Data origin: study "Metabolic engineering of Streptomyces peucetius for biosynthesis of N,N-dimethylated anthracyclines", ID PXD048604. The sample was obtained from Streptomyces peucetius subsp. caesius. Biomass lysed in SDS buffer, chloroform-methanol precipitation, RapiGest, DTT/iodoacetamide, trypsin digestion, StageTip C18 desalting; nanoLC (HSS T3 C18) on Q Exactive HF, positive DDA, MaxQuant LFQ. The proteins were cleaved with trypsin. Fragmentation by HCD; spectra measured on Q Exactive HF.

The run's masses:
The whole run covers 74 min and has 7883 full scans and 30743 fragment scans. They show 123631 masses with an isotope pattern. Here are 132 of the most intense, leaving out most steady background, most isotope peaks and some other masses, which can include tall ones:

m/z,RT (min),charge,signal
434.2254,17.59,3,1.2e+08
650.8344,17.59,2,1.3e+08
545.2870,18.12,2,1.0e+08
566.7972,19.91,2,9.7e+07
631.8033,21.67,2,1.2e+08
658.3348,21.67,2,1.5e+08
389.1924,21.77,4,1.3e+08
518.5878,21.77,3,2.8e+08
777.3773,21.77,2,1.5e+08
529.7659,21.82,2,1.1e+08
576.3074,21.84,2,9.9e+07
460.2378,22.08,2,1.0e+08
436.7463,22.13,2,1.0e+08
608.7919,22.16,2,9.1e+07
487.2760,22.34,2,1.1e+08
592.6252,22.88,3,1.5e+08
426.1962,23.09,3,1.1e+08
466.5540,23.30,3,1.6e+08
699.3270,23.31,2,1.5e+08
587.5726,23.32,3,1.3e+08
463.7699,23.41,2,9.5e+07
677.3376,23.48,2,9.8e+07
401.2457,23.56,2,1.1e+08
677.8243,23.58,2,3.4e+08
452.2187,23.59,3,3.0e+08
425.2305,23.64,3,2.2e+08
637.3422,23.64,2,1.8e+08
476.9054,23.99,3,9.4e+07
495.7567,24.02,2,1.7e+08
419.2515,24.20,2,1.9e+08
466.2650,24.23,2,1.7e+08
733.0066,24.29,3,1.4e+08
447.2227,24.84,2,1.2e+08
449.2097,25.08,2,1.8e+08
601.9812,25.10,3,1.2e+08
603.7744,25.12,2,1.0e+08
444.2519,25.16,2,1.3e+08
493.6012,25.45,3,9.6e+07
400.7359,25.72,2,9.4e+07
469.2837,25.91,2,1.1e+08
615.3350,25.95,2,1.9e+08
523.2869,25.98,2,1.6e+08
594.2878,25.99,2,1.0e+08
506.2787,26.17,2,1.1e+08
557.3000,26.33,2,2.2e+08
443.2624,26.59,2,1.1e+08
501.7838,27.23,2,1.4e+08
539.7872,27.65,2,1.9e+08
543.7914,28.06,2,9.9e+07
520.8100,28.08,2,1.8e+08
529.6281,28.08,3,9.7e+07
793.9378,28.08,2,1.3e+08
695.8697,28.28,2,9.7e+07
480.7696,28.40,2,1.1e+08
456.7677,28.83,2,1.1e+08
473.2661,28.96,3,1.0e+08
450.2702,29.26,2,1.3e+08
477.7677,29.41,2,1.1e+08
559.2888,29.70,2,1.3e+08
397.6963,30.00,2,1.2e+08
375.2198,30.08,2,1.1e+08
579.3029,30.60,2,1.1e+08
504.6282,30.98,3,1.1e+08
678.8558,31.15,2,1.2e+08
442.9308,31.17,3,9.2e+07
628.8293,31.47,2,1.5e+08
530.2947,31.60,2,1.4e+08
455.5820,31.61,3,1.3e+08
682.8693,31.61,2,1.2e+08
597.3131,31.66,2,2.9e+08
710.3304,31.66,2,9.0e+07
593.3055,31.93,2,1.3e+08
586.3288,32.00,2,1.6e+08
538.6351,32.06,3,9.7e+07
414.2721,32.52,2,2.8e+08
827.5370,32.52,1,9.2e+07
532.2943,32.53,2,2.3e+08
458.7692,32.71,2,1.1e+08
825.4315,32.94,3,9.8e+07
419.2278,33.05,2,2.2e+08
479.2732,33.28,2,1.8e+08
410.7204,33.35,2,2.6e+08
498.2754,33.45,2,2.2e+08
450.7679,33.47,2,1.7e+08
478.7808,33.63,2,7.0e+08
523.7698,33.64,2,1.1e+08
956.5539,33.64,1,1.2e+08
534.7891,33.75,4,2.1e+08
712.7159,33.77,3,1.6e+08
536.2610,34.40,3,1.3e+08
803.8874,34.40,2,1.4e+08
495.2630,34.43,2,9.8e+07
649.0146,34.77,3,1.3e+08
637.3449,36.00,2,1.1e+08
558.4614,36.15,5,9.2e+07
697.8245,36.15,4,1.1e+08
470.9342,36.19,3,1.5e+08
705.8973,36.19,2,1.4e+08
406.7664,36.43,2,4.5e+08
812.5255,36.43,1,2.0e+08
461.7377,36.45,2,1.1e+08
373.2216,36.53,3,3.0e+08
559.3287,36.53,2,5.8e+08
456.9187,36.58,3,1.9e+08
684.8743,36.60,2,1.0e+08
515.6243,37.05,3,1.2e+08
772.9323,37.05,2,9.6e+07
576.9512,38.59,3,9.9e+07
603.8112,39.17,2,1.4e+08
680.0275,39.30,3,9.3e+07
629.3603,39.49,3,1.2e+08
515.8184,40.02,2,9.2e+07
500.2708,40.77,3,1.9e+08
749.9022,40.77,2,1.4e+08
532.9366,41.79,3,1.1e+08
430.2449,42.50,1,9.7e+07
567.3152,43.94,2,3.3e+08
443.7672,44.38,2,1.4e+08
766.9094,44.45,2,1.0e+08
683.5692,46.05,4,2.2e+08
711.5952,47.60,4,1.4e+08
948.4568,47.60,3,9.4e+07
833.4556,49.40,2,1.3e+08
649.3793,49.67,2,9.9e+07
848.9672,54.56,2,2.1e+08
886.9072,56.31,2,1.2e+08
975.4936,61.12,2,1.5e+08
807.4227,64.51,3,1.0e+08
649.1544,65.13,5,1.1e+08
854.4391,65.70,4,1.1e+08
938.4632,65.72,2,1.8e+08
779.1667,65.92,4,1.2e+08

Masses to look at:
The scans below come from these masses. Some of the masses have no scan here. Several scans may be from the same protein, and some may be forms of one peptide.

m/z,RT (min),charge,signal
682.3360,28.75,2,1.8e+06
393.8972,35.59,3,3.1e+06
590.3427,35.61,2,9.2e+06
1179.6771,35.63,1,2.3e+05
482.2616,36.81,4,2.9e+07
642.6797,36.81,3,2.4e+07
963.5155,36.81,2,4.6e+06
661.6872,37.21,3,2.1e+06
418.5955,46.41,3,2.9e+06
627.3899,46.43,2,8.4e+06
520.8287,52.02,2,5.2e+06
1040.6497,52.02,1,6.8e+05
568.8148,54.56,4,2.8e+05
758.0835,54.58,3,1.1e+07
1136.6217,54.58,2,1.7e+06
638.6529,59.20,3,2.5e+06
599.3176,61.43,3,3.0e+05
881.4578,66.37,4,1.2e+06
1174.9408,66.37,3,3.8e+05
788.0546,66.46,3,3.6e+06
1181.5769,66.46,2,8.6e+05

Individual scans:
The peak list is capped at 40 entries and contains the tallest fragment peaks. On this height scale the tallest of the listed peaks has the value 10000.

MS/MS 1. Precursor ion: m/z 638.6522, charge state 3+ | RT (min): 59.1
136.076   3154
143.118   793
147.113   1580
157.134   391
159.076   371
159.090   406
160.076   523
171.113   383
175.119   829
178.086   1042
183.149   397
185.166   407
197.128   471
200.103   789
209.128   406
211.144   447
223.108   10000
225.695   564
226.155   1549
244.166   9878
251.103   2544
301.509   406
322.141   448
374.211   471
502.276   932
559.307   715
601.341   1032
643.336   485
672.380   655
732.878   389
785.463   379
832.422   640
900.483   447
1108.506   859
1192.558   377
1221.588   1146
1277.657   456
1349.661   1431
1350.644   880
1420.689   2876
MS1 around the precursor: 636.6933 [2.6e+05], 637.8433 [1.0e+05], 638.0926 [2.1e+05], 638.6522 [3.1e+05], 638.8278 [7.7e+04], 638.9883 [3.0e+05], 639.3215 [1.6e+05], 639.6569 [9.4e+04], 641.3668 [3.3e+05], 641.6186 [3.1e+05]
Potential peptides: {"SYAQIFREFEGNLDPK": "90%"}
Ions assigned: 136.076 (Imm-Y); 147.113 (y1+); 200.103 (AQ internal); 223.108 (a2+); 226.155 (y2-H2O+); 244.166 (y2+); 251.103 (b2+); 322.141 (b3+); 643.336 (y6+); 732.878 (y12++); 832.422 (y14++)

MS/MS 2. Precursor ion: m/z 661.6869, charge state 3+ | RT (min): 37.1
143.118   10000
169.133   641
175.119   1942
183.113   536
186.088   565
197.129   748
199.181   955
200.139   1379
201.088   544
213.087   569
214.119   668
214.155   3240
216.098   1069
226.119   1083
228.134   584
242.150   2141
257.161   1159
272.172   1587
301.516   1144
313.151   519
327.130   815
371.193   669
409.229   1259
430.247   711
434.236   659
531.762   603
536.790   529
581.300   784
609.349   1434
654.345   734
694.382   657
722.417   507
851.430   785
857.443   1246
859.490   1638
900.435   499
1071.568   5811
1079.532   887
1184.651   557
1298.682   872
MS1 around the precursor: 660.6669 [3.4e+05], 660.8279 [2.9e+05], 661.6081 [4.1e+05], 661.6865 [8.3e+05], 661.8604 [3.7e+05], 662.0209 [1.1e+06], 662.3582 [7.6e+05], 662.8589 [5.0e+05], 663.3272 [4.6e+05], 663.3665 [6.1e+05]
Potential peptides: {"(cam)-IAESQVNIPDHITVHPR": "70%", "another sequence or form": "30%"}
Ions assigned: 143.118 (a1+); 175.119 (y1+); 200.139 (QV-CO internal); 201.088 (AE internal); 213.087 (PD internal); 214.119 (VN internal); 214.155 (a2+); 216.098 (SQ internal); 228.134 (QV internal); 242.150 (b2+); 272.172 (y2+); 371.193 (b3+); 409.229 (y3+); 430.247 (y7++); 581.300 (y15+++); 609.349 (y5+); 859.490 (y7+); 1071.568 (y9+); 1184.651 (y10+); 1298.682 (y11+)

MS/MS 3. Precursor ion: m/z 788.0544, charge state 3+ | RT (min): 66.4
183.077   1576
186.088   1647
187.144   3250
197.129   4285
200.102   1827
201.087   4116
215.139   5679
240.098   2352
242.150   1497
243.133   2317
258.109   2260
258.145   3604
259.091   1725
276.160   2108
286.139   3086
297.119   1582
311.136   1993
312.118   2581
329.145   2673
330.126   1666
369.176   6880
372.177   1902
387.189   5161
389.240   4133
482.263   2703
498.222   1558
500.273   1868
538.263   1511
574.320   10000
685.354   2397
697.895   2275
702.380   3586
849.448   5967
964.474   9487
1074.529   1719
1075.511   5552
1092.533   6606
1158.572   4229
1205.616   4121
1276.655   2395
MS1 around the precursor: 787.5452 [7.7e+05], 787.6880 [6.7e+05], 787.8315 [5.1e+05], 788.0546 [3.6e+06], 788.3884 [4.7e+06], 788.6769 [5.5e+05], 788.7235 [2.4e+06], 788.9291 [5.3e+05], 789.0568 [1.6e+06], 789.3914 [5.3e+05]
Potential peptides: {"GDITLEEAEQALQDFQGQLEK": "99%"}
Ions assigned: 183.077 (EA-H2O internal); 186.088 (QG internal); 187.144 (IT-CO internal); 197.129 (IT-H2O internal); 200.102 (QA internal); 201.087 (EA internal); 215.139 (IT internal); 240.098 (EQ-H2O internal); 242.150 (LQ internal); 243.133 (LE internal); 258.109 (EQ internal); 258.145 (a3+); 259.091 (EE internal); 286.139 (b3+); 311.136 (AEQ-H2O internal); 329.145 (AEQ internal); 369.176 (b4-H2O+); 372.177 (LEE internal); 387.189 (b4+); 389.240 (y3+); 482.263 (b5-H2O+); 500.273 (b5+); 574.320 (y5+); 685.354 (y6-NH3+); 702.380 (y6+); 849.448 (y7+); 964.474 (y8+); 1074.529 (y9-H2O+); 1075.511 (y9-NH3+); 1092.533 (y9+); 1205.616 (y10+); 1276.655 (y11+)

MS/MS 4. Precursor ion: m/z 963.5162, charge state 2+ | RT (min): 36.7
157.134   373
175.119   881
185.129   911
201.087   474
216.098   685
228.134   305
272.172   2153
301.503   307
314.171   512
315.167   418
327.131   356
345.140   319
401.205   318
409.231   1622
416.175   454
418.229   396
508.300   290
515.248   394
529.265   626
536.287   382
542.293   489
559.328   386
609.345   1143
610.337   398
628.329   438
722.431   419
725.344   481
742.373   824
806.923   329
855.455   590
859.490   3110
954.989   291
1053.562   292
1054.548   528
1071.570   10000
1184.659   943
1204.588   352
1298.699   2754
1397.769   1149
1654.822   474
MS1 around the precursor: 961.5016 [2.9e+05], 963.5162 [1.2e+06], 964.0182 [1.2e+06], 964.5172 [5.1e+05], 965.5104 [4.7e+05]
Potential peptides: {"IAESQVNIPDHITVHPR": "99%"}
Ions assigned: 157.134 (a2+); 175.119 (y1+); 185.129 (b2+); 201.087 (AE internal); 216.098 (SQ internal); 228.134 (QV internal); 272.172 (y2+); 314.171 (b3+); 315.167 (SQV internal); 327.131 (ESQ-H2O internal); 345.140 (ESQ internal); 401.205 (b4+); 409.231 (y3+); 416.175 (AESQ internal); 508.300 (y4+); 529.265 (b5+); 536.287 (y9++); 609.345 (y5+); 628.329 (b6+); 722.431 (y6+); 725.344 (b7-NH3+); 742.373 (b7+); 806.923 (y14++); 855.455 (b8+); 859.490 (y7+); 954.989 (parent-NH3++); 1053.562 (y9-H2O+); 1054.548 (y9-NH3+); 1071.570 (y9+); 1184.659 (y10+); 1204.588 (b11+); 1298.699 (y11+); 1397.769 (y12+)

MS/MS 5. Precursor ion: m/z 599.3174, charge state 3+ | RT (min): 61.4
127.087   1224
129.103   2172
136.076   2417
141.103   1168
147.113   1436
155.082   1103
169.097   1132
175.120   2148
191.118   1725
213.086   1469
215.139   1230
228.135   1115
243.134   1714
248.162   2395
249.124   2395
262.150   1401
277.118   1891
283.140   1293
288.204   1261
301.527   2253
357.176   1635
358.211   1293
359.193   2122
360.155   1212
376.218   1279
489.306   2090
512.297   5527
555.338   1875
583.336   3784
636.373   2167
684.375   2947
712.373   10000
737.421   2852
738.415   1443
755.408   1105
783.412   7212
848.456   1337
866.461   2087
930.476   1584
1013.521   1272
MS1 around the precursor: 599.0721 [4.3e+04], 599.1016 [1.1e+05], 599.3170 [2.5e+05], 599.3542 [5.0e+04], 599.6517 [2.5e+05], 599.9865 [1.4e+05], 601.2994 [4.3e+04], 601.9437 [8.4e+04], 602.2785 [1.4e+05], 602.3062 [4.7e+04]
Potential peptides: {"(cam)-RLNAAEAFETFLQTK": "70%", "another sequence or form": "30%"}
Ions assigned: 129.103 (y1-H2O+); 147.113 (y1+); 228.135 (LN internal); 248.162 (y2+); 249.124 (TF internal); 277.118 (FE internal); 358.211 (y3-H2O+); 359.193 (y3-NH3+); 376.218 (y3+); 489.306 (y4+); 512.297 (b4+); 555.338 (a5+); 583.336 (b5+); 636.373 (y5+); 684.375 (a6+); 712.373 (b6+); 737.421 (y6+); 783.412 (b7+); 848.456 (y7-H2O+); 866.461 (y7+); 930.476 (b8+); 1013.521 (y8+)

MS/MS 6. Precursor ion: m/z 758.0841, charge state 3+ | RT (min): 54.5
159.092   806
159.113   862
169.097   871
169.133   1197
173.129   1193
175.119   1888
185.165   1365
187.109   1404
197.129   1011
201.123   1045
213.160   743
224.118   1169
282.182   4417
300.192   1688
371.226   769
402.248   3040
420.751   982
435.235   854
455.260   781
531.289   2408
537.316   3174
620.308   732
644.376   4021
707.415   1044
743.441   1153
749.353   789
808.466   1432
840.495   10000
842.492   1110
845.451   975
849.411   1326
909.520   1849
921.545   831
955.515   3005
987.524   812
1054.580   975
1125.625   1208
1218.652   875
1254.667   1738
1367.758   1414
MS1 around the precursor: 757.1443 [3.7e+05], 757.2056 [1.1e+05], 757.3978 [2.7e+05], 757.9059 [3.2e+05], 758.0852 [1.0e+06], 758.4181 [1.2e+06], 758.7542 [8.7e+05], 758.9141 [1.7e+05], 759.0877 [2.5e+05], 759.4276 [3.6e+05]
Potential peptides: {"VSLVANPSHLEAVDPVLEGVAR": "99%"}
Ions assigned: 159.113 (a2+); 169.097 (b2-H2O+); 169.133 (PV-CO internal); 173.129 (SL-CO internal); 175.119 (y1+); 185.165 (LV-CO internal); 187.109 (b2+); 197.129 (PV internal); 201.123 (SL internal); 213.160 (LV internal); 282.182 (b3-H2O+); 300.192 (b3+); 371.226 (SLVA internal); 402.248 (y4+); 420.751 (y8++); 435.235 (PSHL internal); 531.289 (y5+); 644.376 (y6+); 743.441 (y7+); 840.495 (y8+); 955.515 (y9+); 1054.580 (y10+); 1125.625 (y11+); 1218.652 (b12+); 1254.667 (y12+); 1367.758 (y13+)

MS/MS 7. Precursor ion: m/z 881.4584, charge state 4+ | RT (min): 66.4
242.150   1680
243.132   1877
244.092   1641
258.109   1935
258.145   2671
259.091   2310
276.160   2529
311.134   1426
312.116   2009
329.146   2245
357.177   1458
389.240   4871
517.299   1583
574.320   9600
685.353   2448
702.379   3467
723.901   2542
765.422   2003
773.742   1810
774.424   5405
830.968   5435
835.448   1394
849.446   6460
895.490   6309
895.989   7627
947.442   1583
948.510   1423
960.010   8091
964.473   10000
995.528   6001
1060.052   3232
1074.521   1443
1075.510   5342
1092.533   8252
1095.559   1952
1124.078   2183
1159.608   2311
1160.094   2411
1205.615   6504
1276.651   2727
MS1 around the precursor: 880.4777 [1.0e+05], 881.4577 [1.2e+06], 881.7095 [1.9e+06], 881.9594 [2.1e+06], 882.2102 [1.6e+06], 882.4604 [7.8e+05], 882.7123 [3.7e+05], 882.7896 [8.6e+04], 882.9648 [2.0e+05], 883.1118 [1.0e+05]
Relative to scan 3, this peptide measures about 1160.66 Da heavier. Recurring here: that scan's y3+, y5+, y6+, y7+, y8+, y9+, y10+ and y11+.
Potential peptides: {"KLYTESLIGRGDITLEEAEQALQDFQGQLEK": "99%"}
Ions assigned: 242.150 (LQ internal); 243.132 (LE internal); 244.092 (QD internal); 258.109 (EQ internal); 258.145 (y2-H2O+); 259.091 (EE internal); 311.134 (AEQ-H2O internal); 329.146 (AEQ internal); 357.177 (LQD internal); 389.240 (y3+); 517.299 (y4+); 574.320 (y5+); 685.353 (y6-NH3+); 702.379 (y6+); 723.901 (b13++); 765.422 (b14-H2O++); 774.424 (b14++); 830.968 (b15++); 849.446 (y7+); 895.490 (b16++); 895.989 (b16++ iso1); 947.442 (y8-NH3+); 960.010 (b17++); 964.473 (y8+); 995.528 (b18++); 1060.052 (b19++); 1074.521 (y9-H2O+); 1075.510 (y9-NH3+); 1092.533 (y9+); 1095.559 (y19++); 1124.078 (b20++); 1159.608 (b21++); 1205.615 (y10+); 1276.651 (y11+)

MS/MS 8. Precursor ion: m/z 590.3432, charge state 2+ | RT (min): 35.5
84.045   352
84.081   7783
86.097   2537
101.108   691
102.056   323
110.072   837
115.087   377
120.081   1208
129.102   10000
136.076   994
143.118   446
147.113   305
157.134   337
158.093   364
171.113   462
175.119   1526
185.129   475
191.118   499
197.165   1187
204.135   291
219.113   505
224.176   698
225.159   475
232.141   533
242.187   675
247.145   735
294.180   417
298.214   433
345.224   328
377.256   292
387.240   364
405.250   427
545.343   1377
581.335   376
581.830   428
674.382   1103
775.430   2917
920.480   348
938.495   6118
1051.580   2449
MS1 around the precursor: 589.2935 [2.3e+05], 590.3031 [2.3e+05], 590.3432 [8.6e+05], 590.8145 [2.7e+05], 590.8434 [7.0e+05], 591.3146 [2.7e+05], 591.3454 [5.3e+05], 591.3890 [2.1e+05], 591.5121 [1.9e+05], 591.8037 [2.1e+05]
Potential peptides: {"KLYTESLIGR": "99%"}
Ions assigned: 84.045 (Imm-E-H2O); 84.081 (Imm-K-NH3); 86.097 (Imm-L/I); 101.108 (a1+); 102.056 (Imm-E); 136.076 (Imm-Y); 143.118 (IG-CO internal); 158.093 (y1-NH3+); 171.113 (IG internal); 175.119 (y1+); 224.176 (b2-H2O+); 225.159 (b2-NH3+); 232.141 (y2+); 242.187 (b2+); 345.224 (y3+); 377.256 (a3+); 387.240 (b3-H2O+); 405.250 (b3+); 545.343 (y5+); 581.335 (parent-H2O++); 581.830 (parent-NH3++); 674.382 (y6+); 775.430 (y7+); 920.480 (y8-H2O+); 938.495 (y8+); 1051.580 (y9+)

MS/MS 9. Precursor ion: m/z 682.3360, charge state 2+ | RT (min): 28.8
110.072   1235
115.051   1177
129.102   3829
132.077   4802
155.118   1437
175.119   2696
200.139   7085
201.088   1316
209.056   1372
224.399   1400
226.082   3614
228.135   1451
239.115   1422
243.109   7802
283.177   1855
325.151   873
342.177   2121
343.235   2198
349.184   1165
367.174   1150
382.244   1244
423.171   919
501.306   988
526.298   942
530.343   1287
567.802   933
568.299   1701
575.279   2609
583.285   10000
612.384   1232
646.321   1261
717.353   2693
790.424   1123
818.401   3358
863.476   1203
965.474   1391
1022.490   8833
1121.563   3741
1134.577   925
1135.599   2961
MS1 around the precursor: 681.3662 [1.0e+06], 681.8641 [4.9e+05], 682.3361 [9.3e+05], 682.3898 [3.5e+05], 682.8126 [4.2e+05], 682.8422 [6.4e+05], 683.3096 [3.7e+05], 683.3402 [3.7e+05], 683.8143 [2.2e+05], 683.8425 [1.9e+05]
Potential peptides: {"NQVGFTAAPESSR": "99%"}
Ions assigned: 175.119 (y1+); 200.139 (QV-CO internal); 226.082 (b2-NH3+); 228.135 (QV internal); 243.109 (b2+); 325.151 (b3-NH3+); 342.177 (b3+); 349.184 (y3+); 575.279 (y5+); 646.321 (y6+); 717.353 (y7+); 818.401 (y8+); 965.474 (y9+); 1022.490 (y10+); 1121.563 (y11+)

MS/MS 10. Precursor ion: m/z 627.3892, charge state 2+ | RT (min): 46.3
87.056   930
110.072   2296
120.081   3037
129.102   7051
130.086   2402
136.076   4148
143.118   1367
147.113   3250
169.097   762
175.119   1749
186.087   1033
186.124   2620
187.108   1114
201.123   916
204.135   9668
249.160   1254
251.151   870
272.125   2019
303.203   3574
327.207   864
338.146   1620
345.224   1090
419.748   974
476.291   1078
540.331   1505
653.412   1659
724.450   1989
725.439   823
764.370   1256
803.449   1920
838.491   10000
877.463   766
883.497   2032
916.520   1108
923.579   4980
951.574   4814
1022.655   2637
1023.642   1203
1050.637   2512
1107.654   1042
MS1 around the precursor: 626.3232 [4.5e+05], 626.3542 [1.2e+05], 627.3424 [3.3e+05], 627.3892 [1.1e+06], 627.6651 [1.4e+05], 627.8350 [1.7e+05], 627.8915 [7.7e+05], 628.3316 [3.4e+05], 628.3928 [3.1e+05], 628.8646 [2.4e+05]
Potential peptides: {"GRLNVLANIVGK": "99%"}
Ions assigned: 87.056 (Imm-N); 129.102 (y1-H2O+); 130.086 (y1-NH3+); 147.113 (y1+); 186.087 (AN internal); 186.124 (y2-H2O+); 187.108 (y2-NH3+); 204.135 (y2+); 303.203 (y3+); 327.207 (b6++); 419.748 (b8++); 476.291 (b9++); 540.331 (b5+); 653.412 (b6+); 724.450 (b7+); 838.491 (b8+); 923.579 (a9+); 951.574 (b9+); 1022.655 (a10+); 1050.637 (b10+); 1107.654 (b11+)

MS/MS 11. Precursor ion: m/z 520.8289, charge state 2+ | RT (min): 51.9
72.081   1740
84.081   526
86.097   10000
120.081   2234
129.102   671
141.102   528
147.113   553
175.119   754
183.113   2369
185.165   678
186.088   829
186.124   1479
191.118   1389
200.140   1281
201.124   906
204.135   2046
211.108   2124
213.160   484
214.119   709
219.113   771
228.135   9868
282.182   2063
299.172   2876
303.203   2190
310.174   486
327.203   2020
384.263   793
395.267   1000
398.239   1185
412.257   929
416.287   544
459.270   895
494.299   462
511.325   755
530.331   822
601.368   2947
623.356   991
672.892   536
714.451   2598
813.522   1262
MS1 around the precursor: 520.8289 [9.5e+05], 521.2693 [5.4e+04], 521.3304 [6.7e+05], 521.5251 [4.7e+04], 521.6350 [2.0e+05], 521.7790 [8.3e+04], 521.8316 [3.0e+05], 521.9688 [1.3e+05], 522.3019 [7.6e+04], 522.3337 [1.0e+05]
Compared with scan 10, this peptide measures about 213.12 Da lighter. Shared peaks include that scan's y1+, y2+ and y3+. Moved by the same mass: scan 10's b5+ to 327.203 (b3+ here), b7+ to 511.325 (b5+ here).
Potential peptides: {"LNVLANIVGK": "99%"}
Ions assigned: 72.081 (Imm-V); 84.081 (Imm-K-NH3); 86.097 (Imm-L/I); 129.102 (y1-H2O+); 147.113 (y1+); 185.165 (VL-CO internal); 186.088 (AN internal); 186.124 (y2-H2O+); 200.140 (a2+); 204.135 (y2+); 211.108 (b2-NH3+); 213.160 (VL internal); 214.119 (NV internal); 228.135 (b2+); 299.172 (LAN internal); 303.203 (y3+); 310.174 (b3-NH3+); 327.203 (b3+); 398.239 (NVLA internal); 412.257 (LANI internal); 416.287 (y4+); 494.299 (b5-NH3+); 511.325 (b5+); 530.331 (y5+); 601.368 (y6+); 714.451 (y7+); 813.522 (y8+)

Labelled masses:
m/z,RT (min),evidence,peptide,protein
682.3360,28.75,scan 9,NQVGFTAAPESSR,Multifunctional oxoglutarate decarboxylase/oxoglutarate dehydrogenase thiamine pyrophosphate-binding subunit/dihydrolipoyllysine-residue succinyltransferase subunit (A0ABY6IBF5)
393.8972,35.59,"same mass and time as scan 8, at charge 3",KLYTESLIGR,Multifunctional oxoglutarate decarboxylase/oxoglutarate dehydrogenase thiamine pyrophosphate-binding subunit/dihydrolipoyllysine-residue succinyltransferase subunit (A0ABY6IBF5)
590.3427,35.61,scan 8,KLYTESLIGR,Multifunctional oxoglutarate decarboxylase/oxoglutarate dehydrogenase thiamine pyrophosphate-binding subunit/dihydrolipoyllysine-residue succinyltransferase subunit (A0ABY6IBF5)
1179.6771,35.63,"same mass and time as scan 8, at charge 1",KLYTESLIGR,Multifunctional oxoglutarate decarboxylase/oxoglutarate dehydrogenase thiamine pyrophosphate-binding subunit/dihydrolipoyllysine-residue succinyltransferase subunit (A0ABY6IBF5)
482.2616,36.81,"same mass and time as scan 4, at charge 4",IAESQVNIPDHITVHPR,Multifunctional oxoglutarate decarboxylase/oxoglutarate dehydrogenase thiamine pyrophosphate-binding subunit/dihydrolipoyllysine-residue succinyltransferase subunit (A0ABY6IBF5)
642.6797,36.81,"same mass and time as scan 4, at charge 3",IAESQVNIPDHITVHPR,Multifunctional oxoglutarate decarboxylase/oxoglutarate dehydrogenase thiamine pyrophosphate-binding subunit/dihydrolipoyllysine-residue succinyltransferase subunit (A0ABY6IBF5)
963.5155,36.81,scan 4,IAESQVNIPDHITVHPR,Multifunctional oxoglutarate decarboxylase/oxoglutarate dehydrogenase thiamine pyrophosphate-binding subunit/dihydrolipoyllysine-residue succinyltransferase subunit (A0ABY6IBF5)
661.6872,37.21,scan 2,(cam)-IAESQVNIPDHITVHPR (uncertain),"Multifunctional oxoglutarate decarboxylase/oxoglutarate dehydrogenase thiamine pyrophosphate-binding subunit/dihydrolipoyllysine-residue succinyltransferase subunit (A0ABY6IBF5), if the peptide is right"
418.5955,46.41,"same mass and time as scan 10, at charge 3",GRLNVLANIVGK,Multifunctional oxoglutarate decarboxylase/oxoglutarate dehydrogenase thiamine pyrophosphate-binding subunit/dihydrolipoyllysine-residue succinyltransferase subunit (A0ABY6IBF5)
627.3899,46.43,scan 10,GRLNVLANIVGK,Multifunctional oxoglutarate decarboxylase/oxoglutarate dehydrogenase thiamine pyrophosphate-binding subunit/dihydrolipoyllysine-residue succinyltransferase subunit (A0ABY6IBF5)
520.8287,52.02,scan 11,LNVLANIVGK,Multifunctional oxoglutarate decarboxylase/oxoglutarate dehydrogenase thiamine pyrophosphate-binding subunit/dihydrolipoyllysine-residue succinyltransferase subunit (A0ABY6IBF5)
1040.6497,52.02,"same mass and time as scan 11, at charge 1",LNVLANIVGK,Multifunctional oxoglutarate decarboxylase/oxoglutarate dehydrogenase thiamine pyrophosphate-binding subunit/dihydrolipoyllysine-residue succinyltransferase subunit (A0ABY6IBF5)
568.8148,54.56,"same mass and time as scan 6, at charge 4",VSLVANPSHLEAVDPVLEGVAR,Multifunctional oxoglutarate decarboxylase/oxoglutarate dehydrogenase thiamine pyrophosphate-binding subunit/dihydrolipoyllysine-residue succinyltransferase subunit (A0ABY6IBF5)
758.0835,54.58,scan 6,VSLVANPSHLEAVDPVLEGVAR,Multifunctional oxoglutarate decarboxylase/oxoglutarate dehydrogenase thiamine pyrophosphate-binding subunit/dihydrolipoyllysine-residue succinyltransferase subunit (A0ABY6IBF5)
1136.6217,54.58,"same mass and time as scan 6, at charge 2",VSLVANPSHLEAVDPVLEGVAR,Multifunctional oxoglutarate decarboxylase/oxoglutarate dehydrogenase thiamine pyrophosphate-binding subunit/dihydrolipoyllysine-residue succinyltransferase subunit (A0ABY6IBF5)
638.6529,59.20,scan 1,SYAQIFREFEGNLDPK,Multifunctional oxoglutarate decarboxylase/oxoglutarate dehydrogenase thiamine pyrophosphate-binding subunit/dihydrolipoyllysine-residue succinyltransferase subunit (A0ABY6IBF5)
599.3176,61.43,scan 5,(cam)-RLNAAEAFETFLQTK (uncertain),"Multifunctional oxoglutarate decarboxylase/oxoglutarate dehydrogenase thiamine pyrophosphate-binding subunit/dihydrolipoyllysine-residue succinyltransferase subunit (A0ABY6IBF5), if the peptide is right"
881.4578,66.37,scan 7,KLYTESLIGRGDITLEEAEQALQDFQGQLEK,Multifunctional oxoglutarate decarboxylase/oxoglutarate dehydrogenase thiamine pyrophosphate-binding subunit/dihydrolipoyllysine-residue succinyltransferase subunit (A0ABY6IBF5)
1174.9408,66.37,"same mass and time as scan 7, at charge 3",KLYTESLIGRGDITLEEAEQALQDFQGQLEK,Multifunctional oxoglutarate decarboxylase/oxoglutarate dehydrogenase thiamine pyrophosphate-binding subunit/dihydrolipoyllysine-residue succinyltransferase subunit (A0ABY6IBF5)
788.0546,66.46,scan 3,GDITLEEAEQALQDFQGQLEK,Multifunctional oxoglutarate decarboxylase/oxoglutarate dehydrogenase thiamine pyrophosphate-binding subunit/dihydrolipoyllysine-residue succinyltransferase subunit (A0ABY6IBF5)
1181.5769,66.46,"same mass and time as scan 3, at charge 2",GDITLEEAEQALQDFQGQLEK,Multifunctional oxoglutarate decarboxylase/oxoglutarate dehydrogenase thiamine pyrophosphate-binding subunit/dihydrolipoyllysine-residue succinyltransferase subunit (A0ABY6IBF5)

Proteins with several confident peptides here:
- Scans 1, 3, 4, 6, 7, 8, 9, 10 and 11: 9 peptides of Multifunctional oxoglutarate decarboxylase/oxoglutarate dehydrogenase thiamine pyrophosphate-binding subunit/dihydrolipoyllysine-residue succinyltransferase subunit (OGH68_24680, A0ABY6IBF5). These scans cover residues 584-611, 639-660, 716-728, 810-840 and 880-896 of its 1261 residues. Scans 2 and 5 may belong here too.